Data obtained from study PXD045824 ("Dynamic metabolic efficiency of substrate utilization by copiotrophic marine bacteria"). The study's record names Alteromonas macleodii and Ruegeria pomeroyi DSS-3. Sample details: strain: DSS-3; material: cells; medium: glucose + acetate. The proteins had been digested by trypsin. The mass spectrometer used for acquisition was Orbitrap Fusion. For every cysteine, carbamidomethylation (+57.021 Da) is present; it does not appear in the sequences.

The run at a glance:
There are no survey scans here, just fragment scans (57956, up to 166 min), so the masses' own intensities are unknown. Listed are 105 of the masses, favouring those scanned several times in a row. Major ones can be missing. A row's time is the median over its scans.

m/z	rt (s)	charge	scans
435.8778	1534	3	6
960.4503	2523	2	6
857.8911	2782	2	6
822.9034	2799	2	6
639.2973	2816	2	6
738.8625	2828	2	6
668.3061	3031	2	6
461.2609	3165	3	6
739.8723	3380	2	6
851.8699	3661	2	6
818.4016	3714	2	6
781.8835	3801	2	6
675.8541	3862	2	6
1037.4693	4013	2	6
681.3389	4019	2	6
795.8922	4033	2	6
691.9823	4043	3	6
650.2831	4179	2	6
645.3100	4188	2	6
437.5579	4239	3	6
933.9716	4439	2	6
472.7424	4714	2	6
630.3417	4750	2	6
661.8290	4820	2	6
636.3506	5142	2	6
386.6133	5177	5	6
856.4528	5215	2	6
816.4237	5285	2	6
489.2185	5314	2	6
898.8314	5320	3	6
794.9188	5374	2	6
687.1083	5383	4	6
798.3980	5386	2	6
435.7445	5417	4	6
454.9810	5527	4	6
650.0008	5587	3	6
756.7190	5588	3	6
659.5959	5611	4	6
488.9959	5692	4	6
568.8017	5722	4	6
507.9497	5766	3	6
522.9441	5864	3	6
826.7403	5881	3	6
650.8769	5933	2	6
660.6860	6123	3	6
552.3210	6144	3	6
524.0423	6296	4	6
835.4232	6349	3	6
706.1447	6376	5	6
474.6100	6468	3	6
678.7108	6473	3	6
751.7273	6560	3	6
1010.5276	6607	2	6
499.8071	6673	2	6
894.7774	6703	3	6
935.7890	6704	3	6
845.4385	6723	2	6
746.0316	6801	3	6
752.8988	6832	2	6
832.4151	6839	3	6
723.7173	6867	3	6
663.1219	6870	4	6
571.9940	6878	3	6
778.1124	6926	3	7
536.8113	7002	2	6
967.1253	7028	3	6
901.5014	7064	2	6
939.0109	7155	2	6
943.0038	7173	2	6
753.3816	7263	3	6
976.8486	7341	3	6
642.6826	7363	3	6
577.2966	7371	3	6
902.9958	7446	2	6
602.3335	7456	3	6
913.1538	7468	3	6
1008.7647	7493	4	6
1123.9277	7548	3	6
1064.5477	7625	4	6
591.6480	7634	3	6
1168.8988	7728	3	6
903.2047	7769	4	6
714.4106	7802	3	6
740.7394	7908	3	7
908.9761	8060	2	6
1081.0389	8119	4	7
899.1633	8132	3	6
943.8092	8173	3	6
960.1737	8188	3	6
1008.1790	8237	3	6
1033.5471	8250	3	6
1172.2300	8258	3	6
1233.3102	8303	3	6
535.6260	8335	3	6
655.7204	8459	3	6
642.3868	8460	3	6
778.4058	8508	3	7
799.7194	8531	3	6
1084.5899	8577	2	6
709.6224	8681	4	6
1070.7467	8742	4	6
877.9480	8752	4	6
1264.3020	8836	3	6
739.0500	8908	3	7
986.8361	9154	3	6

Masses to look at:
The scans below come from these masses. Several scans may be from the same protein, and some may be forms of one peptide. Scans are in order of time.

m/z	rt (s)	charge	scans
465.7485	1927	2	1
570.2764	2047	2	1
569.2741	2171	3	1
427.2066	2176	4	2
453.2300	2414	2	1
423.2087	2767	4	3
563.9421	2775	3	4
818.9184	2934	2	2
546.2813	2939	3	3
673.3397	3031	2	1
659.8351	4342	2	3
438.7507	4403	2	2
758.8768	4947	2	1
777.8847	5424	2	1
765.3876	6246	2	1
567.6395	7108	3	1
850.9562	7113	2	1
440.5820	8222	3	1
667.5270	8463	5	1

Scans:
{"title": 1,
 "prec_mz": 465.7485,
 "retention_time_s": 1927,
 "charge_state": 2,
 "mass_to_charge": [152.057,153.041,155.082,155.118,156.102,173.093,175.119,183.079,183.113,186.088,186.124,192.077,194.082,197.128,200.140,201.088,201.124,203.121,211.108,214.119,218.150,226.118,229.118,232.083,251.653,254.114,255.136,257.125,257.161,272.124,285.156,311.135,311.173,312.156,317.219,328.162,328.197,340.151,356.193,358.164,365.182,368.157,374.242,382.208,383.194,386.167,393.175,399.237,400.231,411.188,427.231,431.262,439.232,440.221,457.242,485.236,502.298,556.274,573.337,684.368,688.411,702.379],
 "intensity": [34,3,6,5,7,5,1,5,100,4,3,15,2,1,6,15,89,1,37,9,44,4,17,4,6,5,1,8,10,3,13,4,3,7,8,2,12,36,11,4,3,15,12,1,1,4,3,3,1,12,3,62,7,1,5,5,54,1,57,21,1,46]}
Match: EVEAAGGVAK
Conf.: 0.99
Source protein: Dihydroxy-acid dehydratase (ilvD, Q5LN98)
Ions assigned:
mz,ion
173.093,internal EA-CO
183.079,internal EA-H2O
186.088,internal AGG
200.140,y_2-H2O
201.088,internal EA
201.124,a_2
211.108,b_2-H2O
214.119,internal GGV
218.150,y_2
229.118,b_2
251.653,y_6²⁺
254.114,internal EAA-H2O
257.125,internal AAGG
272.124,internal EAA
285.156,internal AGGV
317.219,y_3
340.151,b_3-H2O
358.164,b_3
374.242,y_4
411.188,b_4-H2O
431.262,y_5
502.298,y_6
573.337,y_7
684.368,y_8-H2O
702.379,y_8

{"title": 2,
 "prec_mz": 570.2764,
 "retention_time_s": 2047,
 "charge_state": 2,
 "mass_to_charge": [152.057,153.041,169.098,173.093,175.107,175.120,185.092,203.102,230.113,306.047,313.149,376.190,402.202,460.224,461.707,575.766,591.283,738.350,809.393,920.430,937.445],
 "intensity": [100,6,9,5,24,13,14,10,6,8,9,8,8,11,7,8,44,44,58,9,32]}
Match: TTQAFSQSNR
Conf.: 0.99
Source protein: Dihydroxy-acid dehydratase (ilvD, Q5LN98)
Ions assigned:
mz,ion
175.107,a_2
175.120,y_1
185.092,b_2-H2O
203.102,b_2
230.113,internal TQ
313.149,b_3-H2O
376.190,y_3
402.202,b_4
460.224,y_8-H2O²⁺
591.283,y_5
738.350,y_6
809.393,y_7
920.430,y_8-NH3
937.445,y_8

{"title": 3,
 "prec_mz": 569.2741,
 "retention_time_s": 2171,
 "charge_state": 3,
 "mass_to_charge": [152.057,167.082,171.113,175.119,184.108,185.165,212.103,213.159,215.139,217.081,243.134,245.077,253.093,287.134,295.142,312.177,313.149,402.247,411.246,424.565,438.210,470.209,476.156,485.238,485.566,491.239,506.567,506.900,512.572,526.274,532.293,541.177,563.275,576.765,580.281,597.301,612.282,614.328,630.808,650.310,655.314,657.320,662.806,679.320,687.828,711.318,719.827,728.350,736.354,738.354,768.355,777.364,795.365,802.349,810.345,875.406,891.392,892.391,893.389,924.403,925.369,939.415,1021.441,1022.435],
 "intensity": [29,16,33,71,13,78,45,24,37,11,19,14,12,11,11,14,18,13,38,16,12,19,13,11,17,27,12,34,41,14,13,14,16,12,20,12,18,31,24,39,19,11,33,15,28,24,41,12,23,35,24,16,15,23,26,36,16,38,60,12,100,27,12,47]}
Match: VAPNTANVHM(ox)EDVHR
Conf.: 0.99
Source protein: Dihydroxy-acid dehydratase (ilvD, Q5LN98)
Ions assigned:
mz,ion
171.113,b_2
175.119,y_1
287.134,internal NTA
295.142,internal PNT-H2O
312.177,y_2
313.149,internal PNT
411.246,y_3
438.210,y_7-CH4SO²⁺
470.209,y_7²⁺
512.572,y_13³⁺
526.274,y_4
563.275,precursor-H2O³⁺
576.765,y_9²⁺
580.281,y_10-CH4SO²⁺
597.301,internal PNTANV
612.282,y_10²⁺
630.808,y_11-CH4SO²⁺
655.314,y_5
662.806,y_11²⁺
687.828,y_12-CH4SO²⁺
711.318,y_12-NH3²⁺
719.827,y_12²⁺
736.354,y_13-CH4SO²⁺
738.354,y_6-CH4SO
768.355,y_13²⁺
795.365,y_14-NH3²⁺
802.349,y_6
875.406,y_7-CH4SO
939.415,y_7

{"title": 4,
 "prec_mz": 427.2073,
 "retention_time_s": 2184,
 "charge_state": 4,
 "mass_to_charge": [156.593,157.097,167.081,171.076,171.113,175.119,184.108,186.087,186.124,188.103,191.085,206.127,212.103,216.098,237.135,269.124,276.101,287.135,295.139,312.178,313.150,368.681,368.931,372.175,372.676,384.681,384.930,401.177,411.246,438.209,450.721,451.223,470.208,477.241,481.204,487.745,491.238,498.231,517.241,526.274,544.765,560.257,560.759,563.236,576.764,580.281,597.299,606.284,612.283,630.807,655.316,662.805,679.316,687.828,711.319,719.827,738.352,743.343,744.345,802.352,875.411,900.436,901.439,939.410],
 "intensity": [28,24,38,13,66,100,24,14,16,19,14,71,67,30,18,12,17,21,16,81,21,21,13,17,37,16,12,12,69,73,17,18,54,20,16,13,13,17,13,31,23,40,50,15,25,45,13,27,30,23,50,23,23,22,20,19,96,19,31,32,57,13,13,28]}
Same neutral mass as scan 3, at another charge and at about the same time. The peaks in common include that scan's y_5, y_6, y_7, y_7²⁺, y_9²⁺, y_10²⁺, y_11²⁺ and y_12²⁺.
Match: VAPNTANVHM(ox)EDVHR
Conf.: 0.99
Source protein: Dihydroxy-acid dehydratase (ilvD, Q5LN98)
Ions assigned:
mz,ion
156.593,y_2²⁺
171.113,b_2
175.119,y_1
206.127,y_3²⁺
269.124,internal NTA-H2O
287.135,internal NTA
295.139,internal PNT-H2O
312.178,y_2
313.150,internal PNT
384.681,y_13⁴⁺
384.930,y_13⁴⁺ M+1
401.177,internal NTAN
411.246,y_3
438.209,y_7-CH4SO²⁺
470.208,y_7²⁺
481.204,internal EDVH
498.231,internal PNTAN
526.274,y_4
544.765,y_9-CH4SO²⁺
576.764,y_9²⁺
580.281,y_10-CH4SO²⁺
597.299,internal PNTANV
612.283,y_10²⁺
630.807,y_11-CH4SO²⁺
655.316,y_5
662.805,y_11²⁺
687.828,y_12-CH4SO²⁺
711.319,y_12-NH3²⁺
719.827,y_12²⁺
738.352,y_6-CH4SO
802.352,y_6
875.411,y_7-CH4SO
939.410,y_7

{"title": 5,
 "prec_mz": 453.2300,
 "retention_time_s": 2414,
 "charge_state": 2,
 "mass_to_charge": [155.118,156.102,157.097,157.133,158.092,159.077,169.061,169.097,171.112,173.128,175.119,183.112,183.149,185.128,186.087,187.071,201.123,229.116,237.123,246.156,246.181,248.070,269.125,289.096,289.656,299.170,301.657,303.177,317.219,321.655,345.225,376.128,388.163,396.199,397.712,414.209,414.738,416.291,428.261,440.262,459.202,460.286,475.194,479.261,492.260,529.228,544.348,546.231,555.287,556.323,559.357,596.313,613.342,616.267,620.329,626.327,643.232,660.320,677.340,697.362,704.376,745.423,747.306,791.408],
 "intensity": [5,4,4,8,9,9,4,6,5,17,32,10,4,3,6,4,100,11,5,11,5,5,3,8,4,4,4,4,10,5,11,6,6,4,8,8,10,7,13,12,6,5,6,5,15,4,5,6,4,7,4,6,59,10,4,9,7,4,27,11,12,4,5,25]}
Match: DLGQM(ox)VAR
Conf.: 0.99
Source protein: Dihydroxy-acid dehydratase (ilvD, Q5LN98)
Ions assigned:
mz,ion
158.092,y_1-NH3
175.119,y_1
201.123,a_2
229.116,b_2
246.156,y_2
299.170,internal LGQ
345.225,y_3
428.261,y_4-CH4SO
492.260,y_4
556.323,y_5-CH4SO
613.342,y_6-CH4SO
677.340,y_6
Probably mixed in: LSCQVAVK [z=2] - y_2 246.181, y_3 317.219, y_5 544.348, y_6 704.376, y_7 791.408

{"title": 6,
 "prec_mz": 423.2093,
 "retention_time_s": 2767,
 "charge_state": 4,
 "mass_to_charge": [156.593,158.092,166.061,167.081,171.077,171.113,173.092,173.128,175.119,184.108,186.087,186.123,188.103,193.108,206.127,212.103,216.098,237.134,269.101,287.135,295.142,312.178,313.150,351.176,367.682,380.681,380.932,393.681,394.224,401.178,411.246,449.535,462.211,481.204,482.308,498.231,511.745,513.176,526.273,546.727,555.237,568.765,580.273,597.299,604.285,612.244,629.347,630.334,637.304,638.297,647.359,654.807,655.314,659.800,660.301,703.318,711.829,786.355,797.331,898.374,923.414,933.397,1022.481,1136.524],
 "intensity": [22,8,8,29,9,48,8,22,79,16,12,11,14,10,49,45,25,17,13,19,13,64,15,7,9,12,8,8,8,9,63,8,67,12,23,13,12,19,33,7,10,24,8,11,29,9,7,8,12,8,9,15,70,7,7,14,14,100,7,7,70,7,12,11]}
Against scan 4, this peptide measures about 15.99 Da lighter. Recurring here: scan 4's b_2, y_1, y_2, y_2²⁺, y_3, y_3²⁺, y_4 and y_5. Shifted by that mass, divided by the ion's charge: that scan's y_6 to 786.355, y_7 to 923.414, y_7²⁺ to 462.211, y_9²⁺ to 568.765, y_10²⁺ to 604.285.
Match: VAPNTANVHMEDVHR
Conf.: 0.99
Source protein: Dihydroxy-acid dehydratase (ilvD, Q5LN98)
Ions assigned:
mz,ion
156.593,y_2²⁺
158.092,y_1-NH3
171.113,b_2
173.092,internal TA
175.119,y_1
184.108,internal PN-CO
186.087,internal AN
188.103,internal NT-CO
206.127,y_3²⁺
212.103,internal PN
216.098,internal NT
237.134,internal VH
287.135,internal NTA
295.142,internal PNT-H2O
312.178,y_2
313.150,internal PNT
351.176,internal NVH
380.681,y_13⁴⁺
380.932,y_13⁴⁺ M+1
393.681,y_6²⁺
394.224,y_3-NH3
401.178,internal NTAN
411.246,y_3
462.211,y_7²⁺
481.204,internal EDVH
498.231,internal PNTAN
511.745,y_8²⁺
513.176,internal HMED
526.273,y_4
568.765,y_9²⁺
597.299,internal PNTANV
604.285,y_10²⁺
637.304,y_5-H2O
654.807,y_11²⁺
655.314,y_5
703.318,y_12-NH3²⁺
711.829,y_12²⁺
786.355,y_6
923.414,y_7
1022.481,y_8
1136.524,y_9

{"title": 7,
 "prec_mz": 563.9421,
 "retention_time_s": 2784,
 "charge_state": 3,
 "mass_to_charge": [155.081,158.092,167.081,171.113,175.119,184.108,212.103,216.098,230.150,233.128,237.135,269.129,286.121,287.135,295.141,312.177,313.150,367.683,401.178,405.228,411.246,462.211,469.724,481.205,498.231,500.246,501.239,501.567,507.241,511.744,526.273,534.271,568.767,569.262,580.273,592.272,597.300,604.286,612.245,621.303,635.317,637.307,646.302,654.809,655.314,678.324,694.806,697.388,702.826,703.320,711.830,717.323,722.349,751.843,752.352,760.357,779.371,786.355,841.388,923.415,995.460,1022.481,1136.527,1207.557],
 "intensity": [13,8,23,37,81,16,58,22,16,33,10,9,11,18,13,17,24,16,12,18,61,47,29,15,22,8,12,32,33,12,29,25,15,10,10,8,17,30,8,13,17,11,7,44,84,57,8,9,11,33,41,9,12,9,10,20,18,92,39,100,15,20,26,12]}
The same neutral mass as scan 6, in a different charge state and at about the same time. Shared peaks include scan 6's y_7²⁺, y_8, y_8²⁺, y_9, y_9²⁺, y_10²⁺, y_11²⁺ and y_12²⁺.
Match: VAPNTANVHMEDVHR
Conf.: 0.99
Source protein: Dihydroxy-acid dehydratase (ilvD, Q5LN98)
Ions assigned:
mz,ion
158.092,y_1-NH3
171.113,b_2
175.119,y_1
184.108,internal PN-CO
212.103,internal PN
216.098,internal NT
237.135,internal VH
287.135,internal NTA
295.141,internal PNT-H2O
312.177,y_2
313.150,internal PNT
401.178,internal NTAN
411.246,y_3
462.211,y_7²⁺
481.205,internal EDVH
498.231,internal PNTAN
507.241,y_13³⁺
511.744,y_8²⁺
526.273,y_4
568.767,y_9²⁺
597.300,internal PNTANV
604.286,y_10²⁺
637.307,y_5-H2O
646.302,y_11-NH3²⁺
654.809,y_11²⁺
655.314,y_5
702.826,y_12-H2O²⁺
703.320,y_12-NH3²⁺
711.830,y_12²⁺
751.843,y_13-NH3²⁺
752.352,y_13-NH3²⁺ M+1
760.357,y_13²⁺
786.355,y_6
923.415,y_7
1022.481,y_8
1136.527,y_9
1207.557,y_10
Probably mixed in: TKPTKVDGVCDNCGSTEMVR [z=4] - b_2 230.150, y_3 405.228, y_4 534.271, y_5 635.317, y_6 722.349, y_7 779.371

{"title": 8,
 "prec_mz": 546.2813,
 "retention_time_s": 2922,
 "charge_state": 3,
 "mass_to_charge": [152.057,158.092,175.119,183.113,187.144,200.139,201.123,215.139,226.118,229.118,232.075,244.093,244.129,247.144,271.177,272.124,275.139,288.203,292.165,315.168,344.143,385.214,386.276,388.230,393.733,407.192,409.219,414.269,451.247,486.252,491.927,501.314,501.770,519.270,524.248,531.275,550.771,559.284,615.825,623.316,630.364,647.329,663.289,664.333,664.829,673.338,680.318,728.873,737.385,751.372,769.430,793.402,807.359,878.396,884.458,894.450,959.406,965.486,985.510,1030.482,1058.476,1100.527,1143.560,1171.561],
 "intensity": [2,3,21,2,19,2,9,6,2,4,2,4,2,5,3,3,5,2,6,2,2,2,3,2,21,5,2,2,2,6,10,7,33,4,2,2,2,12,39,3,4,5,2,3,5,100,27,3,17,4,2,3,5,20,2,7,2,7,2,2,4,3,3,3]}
Match: YKDLDTDREGGVIR
Conf.: 0.99
Source protein: Dihydroxy-acid dehydratase (ilvD, Q5LN98)
Ions assigned:
mz,ion
158.092,y_1-NH3
175.119,y_1
201.123,internal DL-CO
229.118,internal DL
244.093,internal EGG
244.129,internal KD
271.177,y_2-NH3
275.139,b_2-NH3
288.203,y_2
292.165,b_2
344.143,internal DLD
393.733,y_7²⁺
407.192,b_3
451.247,y_8²⁺
491.927,y_13³⁺
501.314,y_5
501.770,y_9²⁺
550.771,y_10-NH3²⁺
559.284,y_10²⁺
615.825,y_11²⁺
664.333,y_12-H2O²⁺
664.829,y_12-NH3²⁺
673.338,y_12²⁺
728.873,y_13-NH3²⁺
737.385,y_13²⁺
769.430,y_7-NH3
884.458,y_8-NH3
985.510,y_9-NH3
1100.527,y_10-NH3
Probably mixed in: TIACQMAAAR [z=2] - b_2 215.139, y_4 388.230, y_5 519.270, y_6 647.329, y_7 807.359, y_8 878.396

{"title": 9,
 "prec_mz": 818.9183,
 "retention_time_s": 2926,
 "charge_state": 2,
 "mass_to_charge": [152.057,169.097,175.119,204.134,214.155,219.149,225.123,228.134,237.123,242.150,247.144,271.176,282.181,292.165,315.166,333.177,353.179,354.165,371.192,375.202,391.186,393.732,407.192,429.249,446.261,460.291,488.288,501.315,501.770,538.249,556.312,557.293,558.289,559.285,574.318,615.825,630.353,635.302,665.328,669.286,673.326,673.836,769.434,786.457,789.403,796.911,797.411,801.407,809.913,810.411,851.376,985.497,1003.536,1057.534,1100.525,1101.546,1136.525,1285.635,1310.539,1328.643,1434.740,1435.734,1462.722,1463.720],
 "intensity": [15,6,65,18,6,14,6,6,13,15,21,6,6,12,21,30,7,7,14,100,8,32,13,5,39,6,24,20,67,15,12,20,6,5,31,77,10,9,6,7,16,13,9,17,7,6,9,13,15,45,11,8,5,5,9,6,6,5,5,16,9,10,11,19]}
The same neutral mass as scan 8, in a different charge state and at about the same time. Shared peaks include that scan's b_2, b_3, y_1, y_5, y_7²⁺, y_9²⁺, y_10²⁺ and y_11²⁺.
Match: YKDLDTDREGGVIR
Conf.: 0.99
Source protein: Dihydroxy-acid dehydratase (ilvD, Q5LN98)
Ions assigned:
mz,ion
175.119,y_1
271.176,y_2-NH3
292.165,b_2
393.732,y_7²⁺
407.192,b_3
501.315,y_5
501.770,y_9²⁺
559.285,y_10²⁺
615.825,y_11²⁺
630.353,y_6
635.302,b_5
769.434,y_7-NH3
786.457,y_7
809.913,precursor-H2O²⁺
810.411,precursor-NH3²⁺
851.376,b_7
985.497,y_9-NH3
1100.525,y_10-NH3
1136.525,b_9
1328.643,y_12-NH3
1462.722,b_13
1463.720,b_13 M+1

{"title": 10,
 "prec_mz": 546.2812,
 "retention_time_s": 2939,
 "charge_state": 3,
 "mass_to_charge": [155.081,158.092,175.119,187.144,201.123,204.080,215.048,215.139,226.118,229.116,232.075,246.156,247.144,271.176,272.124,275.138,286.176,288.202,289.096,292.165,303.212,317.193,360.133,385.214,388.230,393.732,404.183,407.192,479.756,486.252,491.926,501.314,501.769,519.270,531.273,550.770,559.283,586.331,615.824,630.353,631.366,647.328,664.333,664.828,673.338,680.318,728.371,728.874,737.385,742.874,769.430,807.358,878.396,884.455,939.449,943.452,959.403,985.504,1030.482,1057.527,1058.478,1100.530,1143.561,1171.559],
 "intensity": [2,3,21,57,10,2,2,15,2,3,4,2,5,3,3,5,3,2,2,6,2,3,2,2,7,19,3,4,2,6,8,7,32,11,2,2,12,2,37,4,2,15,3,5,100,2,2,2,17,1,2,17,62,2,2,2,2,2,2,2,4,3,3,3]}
The same neutral mass as scan 9, at another charge and at about the same time. The peaks in common include that scan's b_3, y_1, y_5, y_6, y_7²⁺, y_9²⁺, y_10²⁺ and y_11²⁺.
Match: YKDLDTDREGGVIR
Conf.: 0.99
Source protein: Dihydroxy-acid dehydratase (ilvD, Q5LN98)
Ions assigned:
mz,ion
158.092,y_1-NH3
175.119,y_1
201.123,internal DL-CO
229.116,internal DL
271.176,y_2-NH3
275.138,b_2-NH3
288.202,y_2
292.165,b_2
393.732,y_7²⁺
407.192,b_3
491.926,y_13³⁺
501.314,y_5
501.769,y_9²⁺
550.770,y_10-NH3²⁺
559.283,y_10²⁺
615.824,y_11²⁺
630.353,y_6
664.333,y_12-H2O²⁺
664.828,y_12-NH3²⁺
673.338,y_12²⁺
728.874,y_13-NH3²⁺
737.385,y_13²⁺
769.430,y_7-NH3
884.455,y_8-NH3
985.504,y_9-NH3
1100.530,y_10-NH3
Probably mixed in: TIACQMAAAR [z=2] - b_2 215.139, y_2 246.156, b_3 286.176, y_3 317.193, y_4 388.230, y_5 519.270, y_6 647.328, y_7 807.358, y_8 878.396

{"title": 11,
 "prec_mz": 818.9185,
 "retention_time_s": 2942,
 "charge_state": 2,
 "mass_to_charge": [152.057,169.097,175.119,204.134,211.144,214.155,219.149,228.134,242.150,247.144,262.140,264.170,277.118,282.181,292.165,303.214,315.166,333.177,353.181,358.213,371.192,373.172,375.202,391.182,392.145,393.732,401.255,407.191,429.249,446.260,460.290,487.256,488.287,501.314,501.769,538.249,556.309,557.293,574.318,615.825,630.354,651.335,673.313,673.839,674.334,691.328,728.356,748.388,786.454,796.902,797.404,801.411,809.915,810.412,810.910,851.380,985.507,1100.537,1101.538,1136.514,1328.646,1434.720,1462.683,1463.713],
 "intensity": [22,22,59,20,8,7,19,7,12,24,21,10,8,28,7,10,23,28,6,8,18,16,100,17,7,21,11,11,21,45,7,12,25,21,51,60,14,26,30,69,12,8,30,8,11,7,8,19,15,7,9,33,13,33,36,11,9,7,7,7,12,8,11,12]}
Same neutral mass as scan 8, at another charge and at about the same time. The peaks in common include that scan's b_2, b_3, y_1, y_5, y_7²⁺, y_9²⁺ and y_11²⁺.
Match: YKDLDTDREGGVIR
Conf.: 0.99
Source protein: Dihydroxy-acid dehydratase (ilvD, Q5LN98)
Ions assigned:
mz,ion
175.119,y_1
264.170,a_2
292.165,b_2
393.732,y_7²⁺
407.191,b_3
501.314,y_5
501.769,y_9²⁺
615.825,y_11²⁺
630.354,y_6
786.454,y_7
809.915,precursor-H2O²⁺
810.412,precursor-NH3²⁺
810.910,precursor-NH3²⁺ M+1
851.380,b_7
985.507,y_9-NH3
1100.537,y_10-NH3
1101.538,y_10-NH3 M+1
1136.514,b_9
1328.646,y_12-NH3

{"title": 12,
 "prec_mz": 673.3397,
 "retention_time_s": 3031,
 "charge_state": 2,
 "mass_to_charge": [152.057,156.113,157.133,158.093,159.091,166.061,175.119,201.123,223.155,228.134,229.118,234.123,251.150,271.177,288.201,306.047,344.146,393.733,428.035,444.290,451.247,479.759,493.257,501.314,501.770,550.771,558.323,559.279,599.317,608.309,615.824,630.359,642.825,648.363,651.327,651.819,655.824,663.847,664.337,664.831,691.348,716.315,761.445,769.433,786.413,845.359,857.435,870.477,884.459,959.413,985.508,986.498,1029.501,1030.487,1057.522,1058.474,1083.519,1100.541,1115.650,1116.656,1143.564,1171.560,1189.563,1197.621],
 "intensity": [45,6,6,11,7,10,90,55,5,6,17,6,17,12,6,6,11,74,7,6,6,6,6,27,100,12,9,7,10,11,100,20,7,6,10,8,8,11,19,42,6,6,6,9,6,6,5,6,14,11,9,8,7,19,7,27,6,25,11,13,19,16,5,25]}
Relative to scan 10, the neutral mass is about 291.16 Da lighter. Recurring here: that scan's y_1, y_2, y_5, y_6, y_7²⁺, y_9²⁺, y_10²⁺ and y_11²⁺.
Match: DLDTDREGGVIR
Conf.: 0.99
Source protein: Dihydroxy-acid dehydratase (ilvD, Q5LN98)
Ions assigned:
mz,ion
158.093,y_1-NH3
175.119,y_1
201.123,a_2
229.118,b_2
271.177,y_2-NH3
288.201,y_2
344.146,b_3
393.733,y_7²⁺
444.290,y_4
451.247,y_8²⁺
493.257,y_9-NH3²⁺
501.314,y_5
501.770,y_9²⁺
550.771,y_10-NH3²⁺
559.279,y_10²⁺
615.824,y_11²⁺
630.359,y_6
664.337,precursor-H2O²⁺
664.831,precursor-NH3²⁺
716.315,b_6
769.433,y_7-NH3
845.359,b_7
884.459,y_8-NH3
959.413,b_9
985.508,y_9-NH3
1030.487,a_10
1058.474,b_10
1100.541,y_10-NH3
1143.564,a_11
1171.560,b_11

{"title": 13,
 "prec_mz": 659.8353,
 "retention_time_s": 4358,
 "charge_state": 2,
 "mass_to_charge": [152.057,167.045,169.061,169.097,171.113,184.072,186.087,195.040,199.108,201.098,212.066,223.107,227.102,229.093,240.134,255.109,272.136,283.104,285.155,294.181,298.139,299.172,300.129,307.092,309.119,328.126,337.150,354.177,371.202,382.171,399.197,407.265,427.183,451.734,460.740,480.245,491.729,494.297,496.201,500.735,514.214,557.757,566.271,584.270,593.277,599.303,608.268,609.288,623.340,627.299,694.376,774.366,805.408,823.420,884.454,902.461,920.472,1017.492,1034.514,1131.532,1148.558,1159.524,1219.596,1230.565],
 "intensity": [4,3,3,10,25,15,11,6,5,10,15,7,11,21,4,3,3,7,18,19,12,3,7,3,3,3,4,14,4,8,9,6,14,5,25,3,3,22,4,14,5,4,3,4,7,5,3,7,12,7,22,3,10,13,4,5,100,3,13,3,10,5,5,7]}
Match: VANNPEAESLFK
Conf.: 0.99
Source protein: Dihydroxy-acid dehydratase (ilvD, Q5LN98)
Ions assigned:
mz,ion
171.113,b_2
186.087,internal AN
199.108,internal PE-CO
201.098,internal NN-CO
227.102,internal PE
229.093,internal NN
285.155,b_3
294.181,y_2
298.139,internal PEA
300.129,internal ANN
371.202,a_4
382.171,b_4-NH3
399.197,b_4
407.265,y_3
427.183,internal PEAE
451.734,y_8-H2O²⁺
460.740,y_8²⁺
494.297,y_4
514.214,internal PEAES
566.271,y_10-NH3²⁺
608.268,b_6-NH3
623.340,y_5
627.299,internal PEAESL
694.376,y_6
805.408,y_7-H2O
823.420,y_7
902.461,y_8-H2O
920.472,y_8
1017.492,y_9-NH3
1034.514,y_9
1131.532,y_10-NH3
1148.558,y_10
1219.596,y_11

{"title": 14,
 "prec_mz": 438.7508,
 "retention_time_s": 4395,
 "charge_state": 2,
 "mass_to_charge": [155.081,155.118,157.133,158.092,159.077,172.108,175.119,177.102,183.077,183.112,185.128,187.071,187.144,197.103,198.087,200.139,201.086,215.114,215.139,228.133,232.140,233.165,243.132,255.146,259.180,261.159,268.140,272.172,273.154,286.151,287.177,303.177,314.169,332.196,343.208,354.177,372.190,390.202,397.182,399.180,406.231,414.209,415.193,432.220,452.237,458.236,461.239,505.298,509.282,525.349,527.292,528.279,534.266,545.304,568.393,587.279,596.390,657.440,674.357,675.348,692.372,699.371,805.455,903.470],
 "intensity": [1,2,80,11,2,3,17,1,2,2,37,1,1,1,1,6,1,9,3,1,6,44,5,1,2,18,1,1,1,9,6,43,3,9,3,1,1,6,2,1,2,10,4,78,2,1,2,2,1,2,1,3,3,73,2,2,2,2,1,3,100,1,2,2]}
Match: ALFLEAGR
Conf.: 0.99
Source protein: Dihydroxy-acid dehydratase (ilvD, Q5LN98)
Ions assigned:
mz,ion
157.133,a_2
158.092,y_1-NH3
175.119,y_1
183.077,internal EA-H2O
185.128,b_2
201.086,internal EA
215.114,y_2-NH3
215.139,internal LE-CO
232.140,y_2
233.165,internal LF-CO
243.132,internal LE
261.159,internal LF
273.154,y_5²⁺
286.151,y_3-NH3
303.177,y_3
314.169,internal LEA
332.196,b_3
372.190,internal FLE-H2O
390.202,internal FLE
414.209,y_4-H2O
415.193,y_4-NH3
432.220,y_4
461.239,internal FLEA
527.292,y_5-H2O
528.279,y_5-NH3
545.304,y_5
674.357,y_6-H2O
675.348,y_6-NH3
692.372,y_6
805.455,y_7

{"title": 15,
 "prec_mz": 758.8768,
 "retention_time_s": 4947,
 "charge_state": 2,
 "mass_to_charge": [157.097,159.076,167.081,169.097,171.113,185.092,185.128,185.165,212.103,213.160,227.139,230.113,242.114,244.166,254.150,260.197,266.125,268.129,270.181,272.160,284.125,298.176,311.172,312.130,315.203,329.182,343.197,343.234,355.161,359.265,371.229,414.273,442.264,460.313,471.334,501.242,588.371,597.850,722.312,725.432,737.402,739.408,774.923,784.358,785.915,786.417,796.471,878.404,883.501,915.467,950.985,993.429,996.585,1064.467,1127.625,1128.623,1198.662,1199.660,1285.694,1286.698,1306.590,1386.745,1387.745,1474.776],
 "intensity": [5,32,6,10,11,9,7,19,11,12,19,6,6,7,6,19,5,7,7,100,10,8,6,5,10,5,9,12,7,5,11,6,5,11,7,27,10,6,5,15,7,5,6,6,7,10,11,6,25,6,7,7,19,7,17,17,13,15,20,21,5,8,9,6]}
Match: IALFSSNPADPGRDG
Conf.: 0.60
Source protein: VOC domain-containing protein (SPO2373, Q5LQW0), if the peptide is right
Ions assigned:
mz,ion
185.128,b_2
501.242,y_5
784.358,y_8
Probably mixed in: TGLVAGSGGPSTSAMLSAHQTVLK [z=3] - b_2 159.076, y_2 260.197, b_3 272.160, y_3 359.265, b_4 371.229, b_5 442.264, y_4 460.313, y_5 588.371, y_6 725.432, y_7 796.471, y_8 883.501, y_9 996.585, y_10 1127.625, y_11 1198.662, y_12 1285.694, y_13 1386.745

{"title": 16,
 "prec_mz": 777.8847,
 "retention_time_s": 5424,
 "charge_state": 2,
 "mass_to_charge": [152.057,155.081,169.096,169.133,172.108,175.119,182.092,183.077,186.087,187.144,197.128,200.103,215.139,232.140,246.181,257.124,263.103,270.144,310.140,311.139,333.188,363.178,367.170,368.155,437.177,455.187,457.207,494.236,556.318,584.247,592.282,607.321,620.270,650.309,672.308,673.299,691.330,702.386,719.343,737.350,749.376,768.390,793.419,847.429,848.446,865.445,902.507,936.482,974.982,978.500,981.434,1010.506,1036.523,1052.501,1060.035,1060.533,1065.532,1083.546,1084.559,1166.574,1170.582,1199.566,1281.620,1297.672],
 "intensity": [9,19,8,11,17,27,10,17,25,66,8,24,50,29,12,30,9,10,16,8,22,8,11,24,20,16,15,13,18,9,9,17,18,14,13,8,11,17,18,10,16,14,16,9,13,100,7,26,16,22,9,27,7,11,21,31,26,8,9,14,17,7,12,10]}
Match: QAGQSFAPPDFYVK
Conf.: 0.99
Source protein: VOC domain-containing protein (SPO2373, Q5LQW0)
Ions assigned:
mz,ion
172.108,a_2
182.092,b_2-H2O
183.077,b_2-NH3
200.103,b_2
246.181,y_2
257.124,b_3
310.140,internal PPD
367.170,b_4-H2O
368.155,b_4-NH3
455.187,b_5-NH3
457.207,internal PPDF
556.318,y_4
620.270,internal PPDFY
672.308,b_7-H2O
673.299,b_7-NH3
719.343,internal PPDFYV
768.390,y_6
847.429,y_7-H2O
865.445,y_7
936.482,y_8
981.434,b_10-H2O
1065.532,y_9-H2O
1083.546,y_9
1084.559,y_9 M+1
1170.582,y_10
1281.620,y_11-NH3
Probably mixed in: AGFDTSGQSVLFDGR [z=2] - y_1 175.119, y_2 232.140, y_4 494.236, y_5 607.321, y_7 793.419, y_9 978.500, y_11 1166.574

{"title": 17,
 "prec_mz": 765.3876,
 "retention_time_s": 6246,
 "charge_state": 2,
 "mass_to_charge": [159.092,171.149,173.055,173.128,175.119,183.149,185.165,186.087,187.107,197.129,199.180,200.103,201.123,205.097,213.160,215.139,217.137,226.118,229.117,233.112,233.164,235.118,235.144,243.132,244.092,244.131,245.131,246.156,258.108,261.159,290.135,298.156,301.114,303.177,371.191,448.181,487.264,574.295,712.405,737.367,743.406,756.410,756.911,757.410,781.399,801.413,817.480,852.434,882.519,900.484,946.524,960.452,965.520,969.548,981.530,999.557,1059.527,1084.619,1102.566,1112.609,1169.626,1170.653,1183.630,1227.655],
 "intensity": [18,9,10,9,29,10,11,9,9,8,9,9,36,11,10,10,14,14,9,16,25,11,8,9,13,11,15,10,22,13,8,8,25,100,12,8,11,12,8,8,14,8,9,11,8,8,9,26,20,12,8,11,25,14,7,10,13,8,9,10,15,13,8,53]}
Match: FLNPHTAALFGAGDV
Conf.: 0.99
Source protein: Oxidoreductase, FAD-binding protein (SPOA0021, Q5LLJ7)
Ions assigned:
mz,ion
233.112,y_2
233.164,a_2
261.159,b_2
290.135,y_3
781.399,b_7
852.434,b_8
965.520,b_9
1112.609,b_10
1169.626,b_11

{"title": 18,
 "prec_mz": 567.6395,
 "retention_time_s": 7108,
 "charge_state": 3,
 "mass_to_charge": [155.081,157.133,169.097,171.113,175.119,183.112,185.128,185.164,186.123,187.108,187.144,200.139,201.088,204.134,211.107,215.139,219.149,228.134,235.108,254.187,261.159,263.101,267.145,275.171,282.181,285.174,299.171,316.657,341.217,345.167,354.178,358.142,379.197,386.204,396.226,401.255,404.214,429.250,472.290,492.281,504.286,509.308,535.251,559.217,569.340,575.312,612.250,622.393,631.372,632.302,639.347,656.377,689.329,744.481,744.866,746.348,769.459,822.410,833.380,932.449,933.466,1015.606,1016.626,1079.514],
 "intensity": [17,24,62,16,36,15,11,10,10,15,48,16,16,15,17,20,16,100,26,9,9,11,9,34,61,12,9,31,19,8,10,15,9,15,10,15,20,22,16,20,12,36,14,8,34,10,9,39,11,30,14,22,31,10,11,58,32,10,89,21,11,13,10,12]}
Match: LNIPAIFVSGGPMEAGK
Conf.: 0.99
Source protein: Dihydroxy-acid dehydratase (ilvD, Q5LN98)
Ions assigned:
mz,ion
155.081,internal GP
157.133,internal AI-CO
169.097,internal PA
185.128,internal AI
186.123,y_2-H2O
187.108,y_2-NH3
200.139,a_2
201.088,internal EA
204.134,y_2
211.107,b_2-NH3
228.134,b_2
261.159,internal IF
275.171,y_3
282.181,internal IPA
316.657,y_6²⁺
341.217,b_3
345.167,y_7²⁺
358.142,internal PME
386.204,y_4-H2O
396.226,internal NIPA
404.214,y_4
429.250,internal PAIF
492.281,b_5-NH3
509.308,b_5
535.251,y_5
622.393,b_6
632.302,y_6
689.329,y_7
746.348,y_8
769.459,b_7
833.380,y_9
932.449,y_10
1079.514,y_11

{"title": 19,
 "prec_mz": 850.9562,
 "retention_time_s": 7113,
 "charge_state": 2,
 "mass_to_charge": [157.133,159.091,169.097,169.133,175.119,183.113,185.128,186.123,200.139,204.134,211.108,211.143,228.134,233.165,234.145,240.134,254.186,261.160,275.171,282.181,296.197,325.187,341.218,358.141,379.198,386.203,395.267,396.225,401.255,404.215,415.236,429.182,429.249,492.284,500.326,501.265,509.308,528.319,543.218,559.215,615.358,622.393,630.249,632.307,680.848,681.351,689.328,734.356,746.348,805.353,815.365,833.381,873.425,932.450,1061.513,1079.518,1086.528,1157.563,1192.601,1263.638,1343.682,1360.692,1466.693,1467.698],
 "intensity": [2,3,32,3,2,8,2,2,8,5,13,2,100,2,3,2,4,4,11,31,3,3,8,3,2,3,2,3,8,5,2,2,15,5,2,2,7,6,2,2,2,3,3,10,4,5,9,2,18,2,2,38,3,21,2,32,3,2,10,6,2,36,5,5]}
The same neutral mass as scan 18, at another charge and at about the same time. The peaks in common include that scan's y_3, y_4, y_6, y_7, y_8, y_9, y_10 and y_11.
Match: LNIPAIFVSGGPMEAGK
Conf.: 0.99
Source protein: Dihydroxy-acid dehydratase (ilvD, Q5LN98)
Ions assigned:
mz,ion
157.133,internal AI-CO
169.097,internal PA
185.128,internal AI
186.123,y_2-H2O
200.139,a_2
204.134,y_2
211.108,b_2-NH3
211.143,internal IP
228.134,b_2
233.165,internal IF-CO
261.160,internal IF
275.171,y_3
282.181,internal IPA
325.187,internal NIP
341.218,b_3
358.141,internal PME
386.203,y_4-H2O
395.267,internal IPAI
396.225,internal NIPA
404.215,y_4
429.182,internal PMEA
429.249,internal PAIF
492.284,b_5-NH3
509.308,b_5
528.319,internal PAIFV
622.393,b_6
632.307,y_6
680.848,y_14²⁺
681.351,y_14²⁺ M+1
689.328,y_7
746.348,y_8
815.365,y_9-H2O
833.381,y_9
932.450,y_10
1061.513,y_11-H2O
1079.518,y_11
1192.601,y_12
1263.638,y_13
1360.692,y_14

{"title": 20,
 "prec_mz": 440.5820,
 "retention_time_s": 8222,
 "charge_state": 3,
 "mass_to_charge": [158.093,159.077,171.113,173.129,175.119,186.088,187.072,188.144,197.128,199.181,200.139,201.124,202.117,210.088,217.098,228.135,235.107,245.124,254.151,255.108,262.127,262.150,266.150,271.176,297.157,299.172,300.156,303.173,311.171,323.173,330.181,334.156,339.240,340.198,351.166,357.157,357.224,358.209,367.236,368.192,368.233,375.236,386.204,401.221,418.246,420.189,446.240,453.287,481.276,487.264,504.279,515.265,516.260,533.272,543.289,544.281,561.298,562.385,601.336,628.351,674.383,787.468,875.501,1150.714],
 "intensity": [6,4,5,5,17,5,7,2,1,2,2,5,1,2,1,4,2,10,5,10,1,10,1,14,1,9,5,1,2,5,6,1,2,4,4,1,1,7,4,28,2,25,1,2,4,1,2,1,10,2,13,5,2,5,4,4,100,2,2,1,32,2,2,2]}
Match: AGGIFSILGELSR
Conf.: 0.99
Source protein: Dihydroxy-acid dehydratase (ilvD, Q5LN98)
Ions assigned:
mz,ion
158.093,a_3
159.077,internal GE-CO
171.113,internal GI
173.129,internal SI-CO
175.119,y_1
186.088,b_3
187.072,internal GE
201.124,internal SI
217.098,internal FS-H2O
228.135,internal GGI
235.107,internal FS
245.124,y_2-NH3
262.150,y_2
271.176,a_4
299.172,b_4
300.156,internal LGE
357.224,y_3-H2O
358.209,y_3-NH3
375.236,y_3
418.246,a_5
446.240,b_5
504.279,y_4
515.265,b_6-H2O
533.272,b_6
543.289,y_5-H2O
561.298,y_5
628.351,b_7-H2O
674.383,y_6
787.468,y_7

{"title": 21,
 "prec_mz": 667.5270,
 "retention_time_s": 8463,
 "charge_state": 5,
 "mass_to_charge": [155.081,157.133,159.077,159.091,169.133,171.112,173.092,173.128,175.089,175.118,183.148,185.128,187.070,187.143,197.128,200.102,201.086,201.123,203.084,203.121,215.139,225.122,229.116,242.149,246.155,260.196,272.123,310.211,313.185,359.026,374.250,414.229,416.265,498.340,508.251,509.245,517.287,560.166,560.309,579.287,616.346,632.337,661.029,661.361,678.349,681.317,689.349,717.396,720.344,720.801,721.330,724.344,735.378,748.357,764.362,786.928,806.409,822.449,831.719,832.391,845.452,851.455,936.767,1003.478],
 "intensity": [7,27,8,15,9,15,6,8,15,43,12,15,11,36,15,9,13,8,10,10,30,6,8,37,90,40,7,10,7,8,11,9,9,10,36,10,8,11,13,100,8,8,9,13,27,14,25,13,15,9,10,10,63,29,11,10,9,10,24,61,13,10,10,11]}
Match: no confident match

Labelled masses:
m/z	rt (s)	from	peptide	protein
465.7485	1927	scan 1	EVEAAGGVAK	ilvD
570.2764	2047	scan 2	TTQAFSQSNR	ilvD
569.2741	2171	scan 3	VAPNTANVHM(ox)EDVHR	ilvD
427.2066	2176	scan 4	VAPNTANVHM(ox)EDVHR	ilvD
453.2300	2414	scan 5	DLGQM(ox)VAR	ilvD
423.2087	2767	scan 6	VAPNTANVHMEDVHR	ilvD
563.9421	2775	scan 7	VAPNTANVHMEDVHR	ilvD
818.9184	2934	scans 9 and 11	YKDLDTDREGGVIR	ilvD
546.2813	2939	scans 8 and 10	YKDLDTDREGGVIR	ilvD
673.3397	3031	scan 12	DLDTDREGGVIR	ilvD
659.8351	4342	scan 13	VANNPEAESLFK	ilvD
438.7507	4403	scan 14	ALFLEAGR	ilvD
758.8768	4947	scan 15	IALFSSNPADPGRDG (uncertain)	VOC domain-containing protein (Q5LQW0), if the peptide is right
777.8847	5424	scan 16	QAGQSFAPPDFYVK	VOC domain-containing protein (Q5LQW0)
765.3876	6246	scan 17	FLNPHTAALFGAGDV	Oxidoreductase, FAD-binding protein (Q5LLJ7)
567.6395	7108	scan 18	LNIPAIFVSGGPMEAGK	ilvD
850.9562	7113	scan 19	LNIPAIFVSGGPMEAGK	ilvD
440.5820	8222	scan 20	AGGIFSILGELSR	ilvD
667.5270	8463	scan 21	no label	-

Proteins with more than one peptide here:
- Scans 1, 2, 3, 4, 5, 6, 7, 8, 9, 10, 11, 12, 13, 14, 18, 19 and 20: 10 peptides of Dihydroxy-acid dehydratase (ilvD, Q5LN98). These scans cover residues 55-72, 136-152, 231-238, 315-342, 369-380 and 388-411 of its 610 residues.